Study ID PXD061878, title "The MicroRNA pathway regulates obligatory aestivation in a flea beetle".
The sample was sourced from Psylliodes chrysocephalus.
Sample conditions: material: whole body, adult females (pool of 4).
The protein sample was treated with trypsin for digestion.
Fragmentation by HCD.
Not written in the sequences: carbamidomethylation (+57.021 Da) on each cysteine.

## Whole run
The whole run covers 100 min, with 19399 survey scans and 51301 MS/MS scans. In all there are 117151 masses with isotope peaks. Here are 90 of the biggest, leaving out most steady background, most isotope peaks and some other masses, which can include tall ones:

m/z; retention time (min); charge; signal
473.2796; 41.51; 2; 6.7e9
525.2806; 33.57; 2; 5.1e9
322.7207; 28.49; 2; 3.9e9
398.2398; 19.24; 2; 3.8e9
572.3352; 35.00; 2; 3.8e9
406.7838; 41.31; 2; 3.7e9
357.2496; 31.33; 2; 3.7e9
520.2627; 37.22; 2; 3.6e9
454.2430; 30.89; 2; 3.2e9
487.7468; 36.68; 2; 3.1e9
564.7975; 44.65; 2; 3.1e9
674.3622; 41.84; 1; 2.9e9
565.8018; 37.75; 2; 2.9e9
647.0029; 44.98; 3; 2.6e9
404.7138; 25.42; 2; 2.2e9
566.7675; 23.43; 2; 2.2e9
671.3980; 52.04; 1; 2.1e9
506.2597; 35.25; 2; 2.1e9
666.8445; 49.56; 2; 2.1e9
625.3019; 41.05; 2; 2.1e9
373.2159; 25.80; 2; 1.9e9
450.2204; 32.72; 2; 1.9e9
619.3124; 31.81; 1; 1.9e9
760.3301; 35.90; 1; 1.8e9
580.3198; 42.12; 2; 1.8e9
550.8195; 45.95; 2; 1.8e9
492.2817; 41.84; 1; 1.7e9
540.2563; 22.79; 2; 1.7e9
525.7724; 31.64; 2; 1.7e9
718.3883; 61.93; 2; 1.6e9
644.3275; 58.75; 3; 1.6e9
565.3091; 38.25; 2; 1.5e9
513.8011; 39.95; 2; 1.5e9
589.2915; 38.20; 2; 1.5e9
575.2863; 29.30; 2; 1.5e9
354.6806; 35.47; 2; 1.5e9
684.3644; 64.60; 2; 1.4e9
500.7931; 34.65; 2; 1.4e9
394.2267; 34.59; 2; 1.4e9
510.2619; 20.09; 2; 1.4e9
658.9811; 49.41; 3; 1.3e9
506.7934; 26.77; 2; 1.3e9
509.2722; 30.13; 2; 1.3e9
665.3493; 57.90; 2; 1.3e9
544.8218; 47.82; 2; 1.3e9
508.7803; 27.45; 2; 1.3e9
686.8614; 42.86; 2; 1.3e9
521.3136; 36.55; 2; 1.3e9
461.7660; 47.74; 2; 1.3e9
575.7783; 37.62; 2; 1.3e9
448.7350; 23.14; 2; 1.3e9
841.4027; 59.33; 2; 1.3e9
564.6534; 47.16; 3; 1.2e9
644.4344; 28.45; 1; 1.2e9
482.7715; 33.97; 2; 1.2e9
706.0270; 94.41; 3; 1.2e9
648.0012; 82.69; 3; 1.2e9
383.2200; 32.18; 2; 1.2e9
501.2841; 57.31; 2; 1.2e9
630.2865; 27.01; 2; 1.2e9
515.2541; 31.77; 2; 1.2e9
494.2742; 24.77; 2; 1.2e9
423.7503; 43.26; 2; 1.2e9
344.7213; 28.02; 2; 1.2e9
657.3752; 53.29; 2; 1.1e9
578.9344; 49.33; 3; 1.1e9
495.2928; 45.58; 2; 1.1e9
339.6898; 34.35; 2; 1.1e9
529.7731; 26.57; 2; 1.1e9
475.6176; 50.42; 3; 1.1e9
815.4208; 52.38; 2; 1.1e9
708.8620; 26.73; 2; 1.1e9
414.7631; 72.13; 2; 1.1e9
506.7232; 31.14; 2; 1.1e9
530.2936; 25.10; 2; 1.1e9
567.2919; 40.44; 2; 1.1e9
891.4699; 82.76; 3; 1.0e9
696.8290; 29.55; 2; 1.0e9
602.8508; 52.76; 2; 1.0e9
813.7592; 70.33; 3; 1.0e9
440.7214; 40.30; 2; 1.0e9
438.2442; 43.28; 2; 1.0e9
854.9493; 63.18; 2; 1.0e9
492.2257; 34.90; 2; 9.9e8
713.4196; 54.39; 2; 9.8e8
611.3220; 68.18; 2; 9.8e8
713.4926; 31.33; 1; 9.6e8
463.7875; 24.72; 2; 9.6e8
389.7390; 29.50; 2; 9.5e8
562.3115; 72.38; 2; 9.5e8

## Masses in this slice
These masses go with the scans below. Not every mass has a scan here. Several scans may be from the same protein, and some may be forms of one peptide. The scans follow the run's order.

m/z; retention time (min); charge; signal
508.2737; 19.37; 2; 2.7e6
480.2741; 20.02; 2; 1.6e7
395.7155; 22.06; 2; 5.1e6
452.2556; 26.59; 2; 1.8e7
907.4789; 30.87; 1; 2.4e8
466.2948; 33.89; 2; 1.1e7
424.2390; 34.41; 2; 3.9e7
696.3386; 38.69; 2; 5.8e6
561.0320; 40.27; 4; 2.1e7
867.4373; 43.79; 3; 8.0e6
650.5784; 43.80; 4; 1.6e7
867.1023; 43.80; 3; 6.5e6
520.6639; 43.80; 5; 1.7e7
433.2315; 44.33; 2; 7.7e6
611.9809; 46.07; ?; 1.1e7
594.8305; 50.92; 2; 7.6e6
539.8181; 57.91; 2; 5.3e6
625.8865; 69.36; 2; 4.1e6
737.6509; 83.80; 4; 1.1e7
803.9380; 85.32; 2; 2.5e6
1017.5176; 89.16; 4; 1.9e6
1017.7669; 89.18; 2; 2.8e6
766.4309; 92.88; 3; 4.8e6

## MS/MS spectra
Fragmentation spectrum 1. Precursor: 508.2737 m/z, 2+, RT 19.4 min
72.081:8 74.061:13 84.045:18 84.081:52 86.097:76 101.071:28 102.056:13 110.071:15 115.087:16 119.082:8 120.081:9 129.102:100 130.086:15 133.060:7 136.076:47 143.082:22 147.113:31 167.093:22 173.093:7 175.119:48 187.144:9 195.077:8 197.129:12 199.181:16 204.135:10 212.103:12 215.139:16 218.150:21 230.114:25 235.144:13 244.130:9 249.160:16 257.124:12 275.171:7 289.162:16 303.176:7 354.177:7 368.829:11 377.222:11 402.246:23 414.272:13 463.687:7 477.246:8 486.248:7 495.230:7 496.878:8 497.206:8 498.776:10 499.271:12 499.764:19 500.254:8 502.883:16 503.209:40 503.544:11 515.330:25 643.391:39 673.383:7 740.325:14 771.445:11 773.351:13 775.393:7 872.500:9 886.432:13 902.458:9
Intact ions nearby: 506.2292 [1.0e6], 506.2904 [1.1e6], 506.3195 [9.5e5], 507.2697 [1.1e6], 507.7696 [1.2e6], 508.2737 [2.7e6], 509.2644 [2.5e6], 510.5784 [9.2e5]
Assignment: KTDFFTGAK as its M+1 isotope
Probability: 60%
Fragment assignments: 147.11 y1, 218.15 y2, 275.17 y3, 886.43 y8, 129.10 y1-H2O, 130.09 y1-NH3, 74.06 imm(T), 84.08 imm(K-NH3), 120.08 imm(F)

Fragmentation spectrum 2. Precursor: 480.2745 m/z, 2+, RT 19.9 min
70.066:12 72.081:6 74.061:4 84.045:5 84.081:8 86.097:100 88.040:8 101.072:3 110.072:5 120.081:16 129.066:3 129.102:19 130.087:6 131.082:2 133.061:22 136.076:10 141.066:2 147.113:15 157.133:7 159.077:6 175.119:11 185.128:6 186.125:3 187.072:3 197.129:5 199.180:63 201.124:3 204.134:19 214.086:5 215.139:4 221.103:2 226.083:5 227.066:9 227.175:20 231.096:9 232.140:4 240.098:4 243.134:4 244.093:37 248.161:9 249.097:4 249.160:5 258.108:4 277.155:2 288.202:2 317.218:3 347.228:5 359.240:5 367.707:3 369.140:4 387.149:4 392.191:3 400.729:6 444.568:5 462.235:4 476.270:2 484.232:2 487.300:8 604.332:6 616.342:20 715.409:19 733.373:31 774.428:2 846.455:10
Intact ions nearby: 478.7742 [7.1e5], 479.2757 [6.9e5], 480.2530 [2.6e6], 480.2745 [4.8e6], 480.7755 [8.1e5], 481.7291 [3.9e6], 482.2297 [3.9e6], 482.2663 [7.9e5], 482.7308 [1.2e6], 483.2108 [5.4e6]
Assignment: LLEQEVTK
Probability: 99%
Fragment assignments: 147.11 y1, 248.16 y2, 347.23 y3, 476.27 y4, 604.33 y5, 733.37 y6, 846.46 y7, 227.18 b2, 129.10 y1-H2O, 130.09 y1-NH3, 199.18 a2, 201.12 internal VT, 215.14 internal LE-CO, 240.10 internal EQ-H2O, 243.13 internal LE, 258.11 internal EQ, 369.14 internal EQE-H2O, 387.15 internal EQE, 72.08 imm(V), 74.06 imm(T), 84.05 imm(E-H2O), 84.08 imm(K-NH3), 86.10 imm(L/I), 101.07 imm(Q)
Probably mixed in: DQVEQALR (2+, m/z 479.75): 175.12 y1, 244.09 b2, 288.20 y2, 359.24 y3, 487.30 y4, 616.34 y5, 715.41 y6

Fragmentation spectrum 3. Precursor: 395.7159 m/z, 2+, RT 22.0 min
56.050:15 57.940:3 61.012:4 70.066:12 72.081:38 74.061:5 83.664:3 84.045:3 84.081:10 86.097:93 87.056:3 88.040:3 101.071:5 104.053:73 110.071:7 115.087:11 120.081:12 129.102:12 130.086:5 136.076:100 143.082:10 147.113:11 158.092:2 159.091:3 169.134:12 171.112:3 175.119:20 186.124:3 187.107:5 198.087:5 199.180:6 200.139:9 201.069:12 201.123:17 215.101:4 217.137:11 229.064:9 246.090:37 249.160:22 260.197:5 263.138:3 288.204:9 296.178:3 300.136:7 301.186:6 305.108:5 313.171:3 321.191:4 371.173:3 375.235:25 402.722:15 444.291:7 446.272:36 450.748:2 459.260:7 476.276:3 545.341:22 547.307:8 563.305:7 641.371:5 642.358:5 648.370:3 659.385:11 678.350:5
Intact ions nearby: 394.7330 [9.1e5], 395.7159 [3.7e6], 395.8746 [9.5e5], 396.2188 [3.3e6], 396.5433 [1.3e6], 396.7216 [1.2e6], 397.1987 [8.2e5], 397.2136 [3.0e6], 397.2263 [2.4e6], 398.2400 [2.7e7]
Assignment: MNVASLR
Probability: 99%
Fragment assignments: 175.12 y1, 288.20 y2, 375.24 y3, 446.27 y4, 545.34 y5, 659.39 y6, 246.09 b2, 158.09 y1-NH3, 641.37 y6-H2O, 642.36 y6-NH3, 321.19 y6-H2O²⁺, 229.06 b2-NH3, 171.11 internal VA, 201.12 internal SL, 72.08 imm(V), 86.10 imm(L/I), 87.06 imm(N), 104.05 imm(M)

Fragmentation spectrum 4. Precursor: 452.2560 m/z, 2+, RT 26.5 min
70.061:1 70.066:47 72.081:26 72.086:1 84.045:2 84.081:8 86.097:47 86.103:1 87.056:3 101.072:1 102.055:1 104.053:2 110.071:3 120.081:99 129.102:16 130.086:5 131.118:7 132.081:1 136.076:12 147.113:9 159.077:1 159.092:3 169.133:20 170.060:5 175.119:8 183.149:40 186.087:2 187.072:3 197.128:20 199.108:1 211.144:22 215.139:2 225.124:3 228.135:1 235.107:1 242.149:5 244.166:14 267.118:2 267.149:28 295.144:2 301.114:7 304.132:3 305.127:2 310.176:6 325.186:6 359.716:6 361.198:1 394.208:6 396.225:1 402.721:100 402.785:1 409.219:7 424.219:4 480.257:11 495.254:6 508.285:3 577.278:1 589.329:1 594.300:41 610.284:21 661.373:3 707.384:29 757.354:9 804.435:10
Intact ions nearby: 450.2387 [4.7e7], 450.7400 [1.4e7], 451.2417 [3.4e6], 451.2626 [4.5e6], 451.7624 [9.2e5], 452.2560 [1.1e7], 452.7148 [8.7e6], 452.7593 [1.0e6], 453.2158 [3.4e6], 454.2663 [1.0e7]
Assignment: VPLNASFR
Probability: 99%
Fragment assignments: 175.12 y1, 409.22 y3, 480.26 y4, 594.30 y5, 707.38 y6, 804.44 y7, 402.72 y7²⁺, 197.13 b2, 577.28 y5-NH3, 394.21 y7-NH3²⁺, 169.13 a2, 159.08 internal AS, 183.15 internal PL-CO, 186.09 internal NA, 211.14 internal PL, 228.14 internal LN, 235.11 internal SF, 325.19 internal PLN, 396.23 internal PLNA, 70.07 imm(P), 72.08 imm(V), 86.10 imm(L/I), 87.06 imm(N), 120.08 imm(F)

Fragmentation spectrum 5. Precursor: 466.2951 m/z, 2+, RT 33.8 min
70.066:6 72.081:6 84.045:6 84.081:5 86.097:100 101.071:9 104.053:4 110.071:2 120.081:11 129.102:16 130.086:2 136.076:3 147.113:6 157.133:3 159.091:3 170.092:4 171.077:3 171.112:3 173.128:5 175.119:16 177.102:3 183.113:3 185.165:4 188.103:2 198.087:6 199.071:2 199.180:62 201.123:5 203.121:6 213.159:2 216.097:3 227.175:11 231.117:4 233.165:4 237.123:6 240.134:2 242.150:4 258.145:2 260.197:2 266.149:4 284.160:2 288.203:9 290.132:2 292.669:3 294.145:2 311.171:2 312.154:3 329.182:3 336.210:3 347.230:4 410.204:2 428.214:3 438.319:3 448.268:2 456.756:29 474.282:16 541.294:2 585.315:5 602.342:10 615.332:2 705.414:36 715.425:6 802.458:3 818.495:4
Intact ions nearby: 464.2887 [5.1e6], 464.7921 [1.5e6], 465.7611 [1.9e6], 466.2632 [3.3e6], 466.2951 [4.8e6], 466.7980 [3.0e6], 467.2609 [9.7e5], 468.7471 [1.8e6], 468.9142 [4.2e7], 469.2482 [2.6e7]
Assignment: LIGSLTSIK
Probability: 99%
Fragment assignments: 147.11 y1, 260.20 y2, 347.23 y3, 705.41 y7, 818.50 y8, 227.18 b2, 129.10 y1-H2O, 130.09 y1-NH3, 199.18 a2, 171.11 internal IG, 173.13 internal SL-CO, 183.11 internal SL-H2O, 201.12 internal SL, 240.13 internal IGS-H2O, 258.15 internal IGS, 84.08 imm(K-NH3), 86.10 imm(L/I)

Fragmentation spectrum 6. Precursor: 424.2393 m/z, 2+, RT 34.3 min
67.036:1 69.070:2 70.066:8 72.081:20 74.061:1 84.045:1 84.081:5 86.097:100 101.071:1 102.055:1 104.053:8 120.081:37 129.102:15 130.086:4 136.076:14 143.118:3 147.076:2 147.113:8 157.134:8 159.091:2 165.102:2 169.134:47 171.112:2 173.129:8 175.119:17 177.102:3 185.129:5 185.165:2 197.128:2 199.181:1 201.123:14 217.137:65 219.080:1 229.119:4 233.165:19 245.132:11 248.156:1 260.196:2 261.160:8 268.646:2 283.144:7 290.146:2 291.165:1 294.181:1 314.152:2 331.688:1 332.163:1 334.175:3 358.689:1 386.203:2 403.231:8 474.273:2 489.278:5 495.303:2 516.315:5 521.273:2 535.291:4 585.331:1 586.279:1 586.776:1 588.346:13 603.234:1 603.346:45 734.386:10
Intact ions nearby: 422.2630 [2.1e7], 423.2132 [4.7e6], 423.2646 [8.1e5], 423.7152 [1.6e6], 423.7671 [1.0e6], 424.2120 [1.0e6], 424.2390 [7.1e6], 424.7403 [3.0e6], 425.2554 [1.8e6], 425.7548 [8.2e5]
Assignment: IMSILDR
Probability: 99%
Fragment assignments: 175.12 y1, 290.15 y2, 403.23 y3, 516.32 y4, 603.35 y5, 734.39 y6, 245.13 b2, 332.16 b3, 386.20 y3-NH3, 585.33 y5-H2O, 358.69 y6-H2O²⁺, 314.15 b3-H2O, 217.14 a2, 173.13 internal SI-CO, 201.12 internal SI, 219.08 internal MS, 229.12 internal LD, 86.10 imm(L/I), 104.05 imm(M)

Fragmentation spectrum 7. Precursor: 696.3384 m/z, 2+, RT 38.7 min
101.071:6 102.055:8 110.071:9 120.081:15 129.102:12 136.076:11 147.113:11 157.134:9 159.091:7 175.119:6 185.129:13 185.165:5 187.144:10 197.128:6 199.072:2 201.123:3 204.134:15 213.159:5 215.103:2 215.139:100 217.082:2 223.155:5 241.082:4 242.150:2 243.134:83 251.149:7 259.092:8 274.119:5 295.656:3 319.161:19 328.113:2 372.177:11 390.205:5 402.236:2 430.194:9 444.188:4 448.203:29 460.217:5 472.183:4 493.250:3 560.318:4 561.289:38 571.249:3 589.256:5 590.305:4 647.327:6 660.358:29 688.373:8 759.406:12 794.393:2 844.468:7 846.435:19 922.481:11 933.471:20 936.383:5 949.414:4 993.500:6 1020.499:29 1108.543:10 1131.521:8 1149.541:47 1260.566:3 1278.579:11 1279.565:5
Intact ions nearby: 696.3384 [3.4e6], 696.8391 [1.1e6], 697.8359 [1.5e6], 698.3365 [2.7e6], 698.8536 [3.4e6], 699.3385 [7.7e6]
Assignment: LEESSWVIEDGK
Probability: 99%
Fragment assignments: 147.11 y1, 204.13 y2, 319.16 y3, 448.20 y4, 561.29 y5, 660.36 y6, 846.44 y7, 933.47 y8, 1020.50 y9, 1149.54 y10, 1278.58 y11, 243.13 b2, 372.18 b3, 129.10 y1-H2O, 430.19 y4-H2O, 1260.57 y11-H2O, 215.14 a2, 185.17 internal VI-CO, 199.07 internal ES-H2O, 213.16 internal VI, 217.08 internal ES, 241.08 internal EE-H2O, 259.09 internal EE, 274.12 internal SW, 460.22 internal SSWV, 102.06 imm(E), 159.09 imm(W)

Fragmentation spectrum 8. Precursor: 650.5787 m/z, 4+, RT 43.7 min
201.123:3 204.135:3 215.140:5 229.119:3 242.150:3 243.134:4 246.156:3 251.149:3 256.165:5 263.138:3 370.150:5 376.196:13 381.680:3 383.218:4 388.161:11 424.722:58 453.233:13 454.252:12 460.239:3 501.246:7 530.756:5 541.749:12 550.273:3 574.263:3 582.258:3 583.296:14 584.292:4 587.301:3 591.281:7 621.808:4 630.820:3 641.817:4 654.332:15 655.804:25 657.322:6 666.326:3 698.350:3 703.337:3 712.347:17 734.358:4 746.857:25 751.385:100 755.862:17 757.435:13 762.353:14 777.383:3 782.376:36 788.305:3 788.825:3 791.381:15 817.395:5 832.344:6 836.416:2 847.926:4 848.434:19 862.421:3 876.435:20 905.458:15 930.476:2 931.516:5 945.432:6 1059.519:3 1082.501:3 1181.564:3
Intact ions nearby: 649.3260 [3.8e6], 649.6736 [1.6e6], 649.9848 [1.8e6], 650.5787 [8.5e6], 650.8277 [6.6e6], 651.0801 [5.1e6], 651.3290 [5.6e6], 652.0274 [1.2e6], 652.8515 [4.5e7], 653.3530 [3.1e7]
Assignment: YSHLTDDLHVEISALGPPAEAHAR
Probability: 99%
Fragment assignments: 246.16 y2, 383.22 y3, 454.25 y4, 583.30 y5, 654.33 y6, 751.39 y7, 376.20 y7²⁺, 848.43 y8, 424.72 y8²⁺, 905.46 y9, 453.23 y9²⁺, 388.16 b3, 501.25 b4, 832.34 b7, 945.43 b8, 541.75 b9²⁺, 1181.56 b10, 591.28 b10²⁺, 655.80 b11²⁺, 712.35 b12²⁺, 755.86 b13²⁺, 791.38 b14²⁺, 847.93 b15²⁺, 876.44 b16²⁺, 734.36 y7-NH3, 370.15 b3-H2O, 703.34 b12-H2O²⁺, 746.86 b13-H2O²⁺, 782.38 b14-H2O²⁺, 201.12 internal IS, 215.14 internal LT, 229.12 internal DL, 242.15 internal ALG, 243.13 internal EI, 251.15 internal HL

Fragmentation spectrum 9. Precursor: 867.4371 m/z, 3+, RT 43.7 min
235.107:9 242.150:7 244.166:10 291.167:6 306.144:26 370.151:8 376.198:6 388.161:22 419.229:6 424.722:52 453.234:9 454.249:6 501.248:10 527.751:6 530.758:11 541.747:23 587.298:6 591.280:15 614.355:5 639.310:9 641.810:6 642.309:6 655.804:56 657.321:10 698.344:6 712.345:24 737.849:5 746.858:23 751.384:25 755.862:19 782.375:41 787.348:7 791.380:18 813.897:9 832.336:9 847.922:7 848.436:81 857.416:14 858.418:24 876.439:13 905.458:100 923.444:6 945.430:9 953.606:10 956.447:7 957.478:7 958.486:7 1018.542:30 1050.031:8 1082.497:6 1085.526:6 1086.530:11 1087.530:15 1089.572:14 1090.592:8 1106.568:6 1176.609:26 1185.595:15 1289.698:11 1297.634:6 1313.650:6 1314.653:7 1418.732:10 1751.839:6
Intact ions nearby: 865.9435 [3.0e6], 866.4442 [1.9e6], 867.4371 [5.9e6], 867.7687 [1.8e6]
Assignment: YSHLTDDLHVEISALGPPAEAHAR as its M+1 isotope
Probability: 99%
Fragment assignments: 454.25 y4, 751.38 y7, 376.20 y7²⁺, 848.44 y8, 424.72 y8²⁺, 905.46 y9, 453.23 y9²⁺, 1018.54 y10, 1089.57 y11, 1176.61 y12, 1289.70 y13, 1418.73 y14, 1050.03 y20²⁺, 1106.57 y21²⁺, 388.16 b3, 501.25 b4, 945.43 b8, 1082.50 b9, 541.75 b9²⁺, 591.28 b10²⁺, 655.80 b11²⁺, 712.35 b12²⁺, 755.86 b13²⁺, 791.38 b14²⁺, 847.92 b15²⁺, 1751.84 b16, 876.44 b16²⁺, 370.15 b3-H2O, 746.86 b13-H2O²⁺, 782.38 b14-H2O²⁺, 242.15 internal ALG

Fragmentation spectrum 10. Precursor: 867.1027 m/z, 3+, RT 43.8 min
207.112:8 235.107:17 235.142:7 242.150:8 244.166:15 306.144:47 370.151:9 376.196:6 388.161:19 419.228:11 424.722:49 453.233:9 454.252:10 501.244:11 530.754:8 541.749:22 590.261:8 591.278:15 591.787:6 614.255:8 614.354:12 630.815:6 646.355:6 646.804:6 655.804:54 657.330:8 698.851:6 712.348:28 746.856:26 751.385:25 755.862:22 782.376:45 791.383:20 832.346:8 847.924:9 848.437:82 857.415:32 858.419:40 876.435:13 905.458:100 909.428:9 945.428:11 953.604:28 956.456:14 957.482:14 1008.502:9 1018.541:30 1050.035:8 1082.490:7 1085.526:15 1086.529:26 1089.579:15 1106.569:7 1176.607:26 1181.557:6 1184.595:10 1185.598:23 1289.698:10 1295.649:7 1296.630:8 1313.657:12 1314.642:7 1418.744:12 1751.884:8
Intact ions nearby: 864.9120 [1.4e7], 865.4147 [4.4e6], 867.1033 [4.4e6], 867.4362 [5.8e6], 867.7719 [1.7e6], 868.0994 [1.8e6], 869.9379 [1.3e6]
The same neutral mass as scan 8, at another charge and at about the same time. The peaks in common include that scan's b16²⁺, y4, y7, y7²⁺, y8, y8²⁺, y9 and y9²⁺.
Assignment: YSHLTDDLHVEISALGPPAEAHAR
Probability: 99%
Fragment assignments: 454.25 y4, 751.39 y7, 376.20 y7²⁺, 848.44 y8, 424.72 y8²⁺, 905.46 y9, 453.23 y9²⁺, 1018.54 y10, 1089.58 y11, 1176.61 y12, 1289.70 y13, 1418.74 y14, 1050.04 y20²⁺, 1106.57 y21²⁺, 388.16 b3, 501.24 b4, 832.35 b7, 945.43 b8, 1082.49 b9, 541.75 b9²⁺, 1181.56 b10, 591.28 b10²⁺, 655.80 b11²⁺, 712.35 b12²⁺, 755.86 b13²⁺, 791.38 b14²⁺, 847.92 b15²⁺, 876.44 b16²⁺, 370.15 b3-H2O, 646.80 b11-H2O²⁺, 746.86 b13-H2O²⁺, 782.38 b14-H2O²⁺, 242.15 internal ALG

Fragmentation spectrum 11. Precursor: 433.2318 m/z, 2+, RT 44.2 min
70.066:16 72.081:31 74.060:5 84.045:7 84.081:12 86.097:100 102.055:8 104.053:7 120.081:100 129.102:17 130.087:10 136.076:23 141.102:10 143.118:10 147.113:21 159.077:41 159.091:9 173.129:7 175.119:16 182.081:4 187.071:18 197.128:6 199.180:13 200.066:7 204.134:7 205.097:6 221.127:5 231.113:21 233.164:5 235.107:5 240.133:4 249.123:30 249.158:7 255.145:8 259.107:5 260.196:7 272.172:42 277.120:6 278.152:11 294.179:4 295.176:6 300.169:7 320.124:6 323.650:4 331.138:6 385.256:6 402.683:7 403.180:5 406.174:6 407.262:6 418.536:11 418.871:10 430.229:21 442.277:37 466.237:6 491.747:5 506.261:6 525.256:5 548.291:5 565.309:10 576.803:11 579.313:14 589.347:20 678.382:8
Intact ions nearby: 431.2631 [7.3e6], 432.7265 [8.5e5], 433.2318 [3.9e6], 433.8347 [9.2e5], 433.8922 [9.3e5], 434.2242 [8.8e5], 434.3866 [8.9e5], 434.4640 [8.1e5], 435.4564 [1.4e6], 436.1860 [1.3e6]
Assignment: EFFGIPR
Probability: 99%
Fragment assignments: 175.12 y1, 272.17 y2, 385.26 y3, 442.28 y4, 589.35 y5, 295.18 y5²⁺, 277.12 b2, 255.15 y2-NH3, 259.11 b2-H2O, 406.17 b3-H2O, 102.06 a1, 249.12 a2, 205.10 internal FG, 70.07 imm(P), 84.05 imm(E-H2O), 86.10 imm(L/I), 120.08 imm(F)

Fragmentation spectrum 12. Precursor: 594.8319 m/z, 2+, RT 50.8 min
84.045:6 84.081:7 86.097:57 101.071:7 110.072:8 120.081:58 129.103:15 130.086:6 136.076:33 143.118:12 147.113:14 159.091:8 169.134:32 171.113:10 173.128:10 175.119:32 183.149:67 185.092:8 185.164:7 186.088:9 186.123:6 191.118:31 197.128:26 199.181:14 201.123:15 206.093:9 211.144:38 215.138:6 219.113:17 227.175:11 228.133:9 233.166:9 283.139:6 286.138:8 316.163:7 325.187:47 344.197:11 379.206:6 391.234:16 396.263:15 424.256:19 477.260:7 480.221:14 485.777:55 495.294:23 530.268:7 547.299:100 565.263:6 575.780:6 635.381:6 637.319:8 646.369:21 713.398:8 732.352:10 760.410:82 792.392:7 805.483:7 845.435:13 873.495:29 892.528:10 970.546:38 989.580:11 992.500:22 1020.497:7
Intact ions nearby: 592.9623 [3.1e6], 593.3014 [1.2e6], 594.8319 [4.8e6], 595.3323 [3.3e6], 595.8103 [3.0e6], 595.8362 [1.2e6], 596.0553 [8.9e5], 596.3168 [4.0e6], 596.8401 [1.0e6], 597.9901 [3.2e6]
Assignment: FAPLNVPFQR
Probability: 99%
Fragment assignments: 175.12 y1, 547.30 y4, 646.37 y5, 760.41 y6, 873.50 y7, 970.55 y8, 485.78 y8²⁺, 219.11 b2, 316.16 b3, 530.27 y4-NH3, 477.26 y8-NH3²⁺, 191.12 a2, 169.13 internal VP-CO, 183.15 internal PL-CO, 197.13 internal VP, 211.14 internal PL, 228.13 internal LN, 325.19 internal PLN, 344.20 internal VPF, 424.26 internal PLNV, 84.05 imm(Q-NH3), 86.10 imm(L/I), 101.07 imm(Q), 120.08 imm(F)

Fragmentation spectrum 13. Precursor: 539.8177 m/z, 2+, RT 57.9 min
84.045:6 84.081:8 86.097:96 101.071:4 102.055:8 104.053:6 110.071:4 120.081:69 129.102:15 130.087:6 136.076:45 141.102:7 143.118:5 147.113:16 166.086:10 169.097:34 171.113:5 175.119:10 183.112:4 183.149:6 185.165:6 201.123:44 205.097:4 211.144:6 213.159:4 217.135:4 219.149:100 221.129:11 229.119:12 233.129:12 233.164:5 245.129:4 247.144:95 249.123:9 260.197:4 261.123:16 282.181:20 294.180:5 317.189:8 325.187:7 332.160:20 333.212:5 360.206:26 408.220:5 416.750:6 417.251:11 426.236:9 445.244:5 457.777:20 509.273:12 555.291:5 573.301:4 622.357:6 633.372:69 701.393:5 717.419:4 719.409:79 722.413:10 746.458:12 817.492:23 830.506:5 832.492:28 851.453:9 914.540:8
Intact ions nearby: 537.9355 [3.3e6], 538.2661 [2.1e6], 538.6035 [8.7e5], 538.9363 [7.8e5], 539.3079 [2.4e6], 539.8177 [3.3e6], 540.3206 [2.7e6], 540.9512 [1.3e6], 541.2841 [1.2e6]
Assignment: FVIPINTFK
Probability: 99%
Fragment assignments: 147.11 y1, 294.18 y2, 509.27 y4, 622.36 y5, 719.41 y6, 360.21 y6²⁺, 832.49 y7, 416.75 y7²⁺, 247.14 b2, 129.10 y1-H2O, 130.09 y1-NH3, 701.39 y6-H2O, 914.54 y8-NH3, 219.15 a2, 183.15 internal IP-CO, 185.17 internal VI-CO, 211.14 internal IP, 213.16 internal VI, 221.13 internal TF-CO, 249.12 internal TF, 325.19 internal PIN, 426.24 internal PINT, 573.30 internal PINTF, 84.08 imm(K-NH3), 86.10 imm(L/I), 120.08 imm(F)

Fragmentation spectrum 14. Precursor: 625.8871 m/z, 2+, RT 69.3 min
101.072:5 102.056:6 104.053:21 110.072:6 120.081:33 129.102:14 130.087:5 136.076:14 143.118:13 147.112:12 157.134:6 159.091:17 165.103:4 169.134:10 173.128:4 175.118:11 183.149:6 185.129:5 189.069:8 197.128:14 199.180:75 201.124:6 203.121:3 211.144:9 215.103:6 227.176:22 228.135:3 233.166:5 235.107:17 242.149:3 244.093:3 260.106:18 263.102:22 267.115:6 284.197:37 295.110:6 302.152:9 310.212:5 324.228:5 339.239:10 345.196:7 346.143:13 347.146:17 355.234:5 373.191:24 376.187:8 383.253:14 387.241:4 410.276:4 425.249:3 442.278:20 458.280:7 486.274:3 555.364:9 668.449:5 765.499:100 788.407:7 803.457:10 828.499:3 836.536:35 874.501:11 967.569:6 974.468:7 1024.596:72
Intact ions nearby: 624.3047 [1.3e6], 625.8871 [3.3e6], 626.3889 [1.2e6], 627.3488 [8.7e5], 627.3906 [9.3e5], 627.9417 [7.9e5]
Assignment: LIGMAPILPIGR
Probability: 99%
Fragment assignments: 175.12 y1, 442.28 y4, 555.36 y5, 668.45 y6, 765.50 y7, 383.25 y7²⁺, 836.54 y8, 967.57 y9, 1024.60 y10, 227.18 b2, 284.20 b3, 486.27 b5, 425.25 y4-NH3, 199.18 a2, 458.28 a5, 183.15 internal PI-CO, 189.07 internal GM, 211.14 internal PI, 260.11 internal GMA, 302.15 internal IGM, 324.23 internal PIL, 373.19 internal IGMA, 104.05 imm(M)

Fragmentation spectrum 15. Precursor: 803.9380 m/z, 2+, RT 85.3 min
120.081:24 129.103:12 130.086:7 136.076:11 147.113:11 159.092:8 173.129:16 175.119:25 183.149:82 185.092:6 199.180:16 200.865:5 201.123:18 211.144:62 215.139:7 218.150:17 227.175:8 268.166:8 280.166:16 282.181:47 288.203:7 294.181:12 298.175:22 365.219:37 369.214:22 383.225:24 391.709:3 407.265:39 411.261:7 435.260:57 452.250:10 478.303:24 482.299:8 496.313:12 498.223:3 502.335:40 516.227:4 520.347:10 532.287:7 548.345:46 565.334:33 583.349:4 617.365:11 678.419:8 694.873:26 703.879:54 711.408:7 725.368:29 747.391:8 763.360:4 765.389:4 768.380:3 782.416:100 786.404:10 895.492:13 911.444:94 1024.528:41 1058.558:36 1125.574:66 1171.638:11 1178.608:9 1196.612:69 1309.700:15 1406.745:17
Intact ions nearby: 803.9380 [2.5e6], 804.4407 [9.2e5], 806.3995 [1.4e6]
Assignment: ISPLATIWCSLFAK
Probability: 99%
Fragment assignments: 147.11 y1, 218.15 y2, 365.22 y3, 478.30 y4, 565.33 y5, 725.37 y6, 911.44 y7, 1024.53 y8, 1125.57 y9, 1196.61 y10, 1309.70 y11, 1406.75 y12, 703.88 y12²⁺, 747.39 y13²⁺, 201.12 b2, 298.18 b3, 411.26 b4, 482.30 b5, 583.35 b6, 129.10 y1-H2O, 130.09 y1-NH3, 1178.61 y10-H2O, 694.87 y12-H2O²⁺, 280.17 b3-H2O, 678.42 b7-H2O, 173.13 a2, 183.15 internal PL-CO, 185.09 internal SP, 211.14 internal PL, 215.14 internal TI, 282.18 internal PLA, 369.21 internal SPLA, 496.31 internal PLATI, 120.08 imm(F), 159.09 imm(W)

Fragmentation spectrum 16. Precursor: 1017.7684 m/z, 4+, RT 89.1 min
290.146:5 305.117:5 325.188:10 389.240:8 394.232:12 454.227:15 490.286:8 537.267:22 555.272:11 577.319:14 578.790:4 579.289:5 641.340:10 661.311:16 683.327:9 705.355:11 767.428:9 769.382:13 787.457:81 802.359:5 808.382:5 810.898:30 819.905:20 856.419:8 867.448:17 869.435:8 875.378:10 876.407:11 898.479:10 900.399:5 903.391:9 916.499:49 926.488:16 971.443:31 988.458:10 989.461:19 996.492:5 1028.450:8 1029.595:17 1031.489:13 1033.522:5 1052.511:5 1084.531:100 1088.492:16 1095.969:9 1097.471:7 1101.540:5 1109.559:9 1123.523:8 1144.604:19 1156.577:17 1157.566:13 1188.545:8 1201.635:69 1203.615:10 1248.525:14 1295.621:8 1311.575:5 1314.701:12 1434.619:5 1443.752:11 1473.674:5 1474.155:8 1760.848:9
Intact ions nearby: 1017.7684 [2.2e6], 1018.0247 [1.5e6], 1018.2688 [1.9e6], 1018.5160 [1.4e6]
Assignment: IGEHLEEYIPNLETLVLTGNQMEELGDIEPLSTLEK as its M+1 isotope
Probability: 90%
Fragment assignments: 389.24 y3, 490.29 y4, 577.32 y5, 787.46 y7, 394.23 y7²⁺, 916.50 y8, 1144.60 y10, 1201.64 y11, 1443.75 y13, 1052.51 y19²⁺, 808.38 b7, 971.44 b8, 1084.53 b9, 1295.62 b11, 769.38 b13²⁺, 819.91 b14²⁺, 898.48 y8-H2O, 810.90 b14-H2O²⁺, 867.45 b15-H2O²⁺, 325.19 internal IPN, 454.23 internal PNLE

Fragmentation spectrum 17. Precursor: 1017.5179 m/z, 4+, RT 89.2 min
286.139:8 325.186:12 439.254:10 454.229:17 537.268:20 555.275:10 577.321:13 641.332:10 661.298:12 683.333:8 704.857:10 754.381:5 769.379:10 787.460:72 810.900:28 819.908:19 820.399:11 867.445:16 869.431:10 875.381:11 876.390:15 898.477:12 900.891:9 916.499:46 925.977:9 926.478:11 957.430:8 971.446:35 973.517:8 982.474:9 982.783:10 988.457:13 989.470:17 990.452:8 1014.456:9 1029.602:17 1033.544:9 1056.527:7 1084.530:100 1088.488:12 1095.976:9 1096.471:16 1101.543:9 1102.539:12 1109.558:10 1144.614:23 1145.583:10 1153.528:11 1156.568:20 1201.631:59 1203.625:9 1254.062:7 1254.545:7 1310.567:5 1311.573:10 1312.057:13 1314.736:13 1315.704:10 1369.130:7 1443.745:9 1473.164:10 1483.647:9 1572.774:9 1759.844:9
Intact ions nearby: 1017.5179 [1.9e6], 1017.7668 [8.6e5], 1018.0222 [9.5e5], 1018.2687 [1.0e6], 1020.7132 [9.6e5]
Assignment: IGEHLEEYIPNLETLVLTGNQMEELGDIEPLSTLEK
Probability: 90%
Fragment assignments: 577.32 y5, 787.46 y7, 916.50 y8, 1029.60 y9, 1144.61 y10, 1201.63 y11, 1314.74 y12, 1443.75 y13, 1572.77 y14, 971.45 b8, 1084.53 b9, 704.86 b12²⁺, 769.38 b13²⁺, 819.91 b14²⁺, 925.98 b16²⁺, 898.48 y8-H2O, 810.90 b14-H2O²⁺, 867.45 b15-H2O²⁺, 973.52 b17-H2O²⁺, 1109.56 b20-H2O²⁺, 286.14 internal LGD, 325.19 internal IPN, 454.23 internal PNLE, 555.28 internal PNLET, 926.48 b16²⁺ iso1

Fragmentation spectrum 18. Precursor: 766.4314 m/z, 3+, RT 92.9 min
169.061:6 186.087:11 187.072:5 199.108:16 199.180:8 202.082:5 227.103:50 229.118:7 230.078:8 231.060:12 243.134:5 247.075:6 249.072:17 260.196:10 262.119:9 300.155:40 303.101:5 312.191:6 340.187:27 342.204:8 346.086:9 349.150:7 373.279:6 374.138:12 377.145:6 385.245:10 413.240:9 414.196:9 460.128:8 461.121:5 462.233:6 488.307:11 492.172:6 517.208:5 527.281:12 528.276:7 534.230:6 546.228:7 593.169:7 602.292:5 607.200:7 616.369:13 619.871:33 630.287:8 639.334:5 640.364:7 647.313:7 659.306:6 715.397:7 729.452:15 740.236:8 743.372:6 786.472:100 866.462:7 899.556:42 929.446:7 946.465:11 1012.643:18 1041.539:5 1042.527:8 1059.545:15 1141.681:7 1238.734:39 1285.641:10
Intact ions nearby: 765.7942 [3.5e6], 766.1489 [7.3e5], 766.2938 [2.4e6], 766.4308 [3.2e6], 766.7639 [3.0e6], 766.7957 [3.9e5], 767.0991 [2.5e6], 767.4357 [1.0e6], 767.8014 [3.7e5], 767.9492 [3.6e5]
Assignment: GQSNFILEGLPEILGLQDILK
Probability: 99%
Fragment assignments: 260.20 y2, 373.28 y3, 488.31 y4, 616.37 y5, 729.45 y6, 786.47 y7, 899.56 y8, 1012.64 y9, 1141.68 y10, 1238.73 y11, 619.87 y11²⁺, 186.09 b2, 534.23 b5, 647.31 b6, 946.47 b9, 1059.55 b10, 1285.64 b12, 169.06 b2-NH3, 517.21 b5-NH3, 630.29 b6-NH3, 743.37 b7-NH3, 1041.54 b10-H2O, 1042.53 b10-NH3, 187.07 internal EG, 199.11 internal PE-CO, 202.08 internal SN, 227.10 internal PE, 229.12 internal DI, 243.13 internal LE, 262.12 internal NF, 300.16 internal LEG, 340.19 internal LPE, 342.20 internal DIL, 349.15 internal SNF, 413.24 internal ILEG, 414.20 internal GLQD, 462.23 internal SNFI

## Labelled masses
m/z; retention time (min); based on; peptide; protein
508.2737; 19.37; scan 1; KTDFFTGAK as its M+1 isotope (uncertain); Nuclear migration protein nudC (A0A9P0CSQ3), if the peptide is right
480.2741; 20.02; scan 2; LLEQEVTK; K Homology domain-containing protein (A0A9P0D9W0)
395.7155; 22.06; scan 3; MNVASLR; G-protein coupled receptors family 1 profile domain-containing protein (A0A9P0CIV9)
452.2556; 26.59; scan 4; VPLNASFR; Nuclear migration protein nudC (A0A9P0CSQ3)
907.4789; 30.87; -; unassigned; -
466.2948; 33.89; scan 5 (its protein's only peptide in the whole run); LIGSLTSIK; Mitochondrial import inner membrane translocase subunit tim17 (A0A9P0CES1) (rests on one peptide)
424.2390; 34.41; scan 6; IMSILDR; K Homology domain-containing protein (A0A9P0D9W0)
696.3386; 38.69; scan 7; LEESSWVIEDGK; Nuclear migration protein nudC (A0A9P0CSQ3)
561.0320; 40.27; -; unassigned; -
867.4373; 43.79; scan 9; YSHLTDDLHVEISALGPPAEAHAR as its M+1 isotope; K Homology domain-containing protein (A0A9P0D9W0)
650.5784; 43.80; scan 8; YSHLTDDLHVEISALGPPAEAHAR; K Homology domain-containing protein (A0A9P0D9W0)
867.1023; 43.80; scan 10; YSHLTDDLHVEISALGPPAEAHAR; K Homology domain-containing protein (A0A9P0D9W0)
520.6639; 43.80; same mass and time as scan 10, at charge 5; YSHLTDDLHVEISALGPPAEAHAR; K Homology domain-containing protein (A0A9P0D9W0)
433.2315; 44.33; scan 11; EFFGIPR; Dystroglycan 1 (A0A9P0D8N9)
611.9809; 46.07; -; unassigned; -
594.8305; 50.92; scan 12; FAPLNVPFQR; Acyltransferase (A0A9P0GJS0)
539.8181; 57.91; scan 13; FVIPINTFK; Dystroglycan 1 (A0A9P0D8N9)
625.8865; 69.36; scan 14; LIGMAPILPIGR; Acyltransferase (A0A9P0GJS0)
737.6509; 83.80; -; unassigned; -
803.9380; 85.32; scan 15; ISPLATIWCSLFAK; G-protein coupled receptors family 1 profile domain-containing protein (A0A9P0CIV9)
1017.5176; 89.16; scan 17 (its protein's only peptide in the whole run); IGEHLEEYIPNLETLVLTGNQMEELGDIEPLSTLEK; Probable U2 small nuclear ribonucleoprotein A' (A0A9P0D2K6) (rests on one peptide)
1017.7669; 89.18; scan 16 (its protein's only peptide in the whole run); IGEHLEEYIPNLETLVLTGNQMEELGDIEPLSTLEK as its M+1 isotope; Probable U2 small nuclear ribonucleoprotein A' (A0A9P0D2K6) (rests on one peptide)
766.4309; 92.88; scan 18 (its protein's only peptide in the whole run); GQSNFILEGLPEILGLQDILK; Uncharacterized protein (A0A9P0CM61) (rests on one peptide)

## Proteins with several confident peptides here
- Scans 2, 6, 8, 9 and 10: 3 peptides of K Homology domain-containing protein (PSYICH_LOCUS14399, A0A9P0D9W0). These scans cover residues 67-74, 163-186 and 295-301 of its 392 residues.
- Scans 3 and 15: 2 peptides of G-protein coupled receptors family 1 profile domain-containing protein (PSYICH_LOCUS5176, A0A9P0CIV9). These scans cover residues 258-264 and 309-322 of its 375 residues.
- Scans 4 and 7: 2 peptides of Nuclear migration protein nudC (PSYICH_LOCUS6751, A0A9P0CSQ3). These scans cover residues 181-188 and 224-235 of its 327 residues. Scan 1 may belong here too.
- Scans 11 and 13: 2 peptides of Dystroglycan 1 (PSYICH_LOCUS12376, A0A9P0D8N9). These scans cover residues 668-676 and 944-950 of its 1257 residues.
- Scans 12 and 14: 2 peptides of Acyltransferase (PSYICH_LOCUS13067, A0A9P0GJS0). These scans cover residues 15-24 and 264-275 of its 346 residues.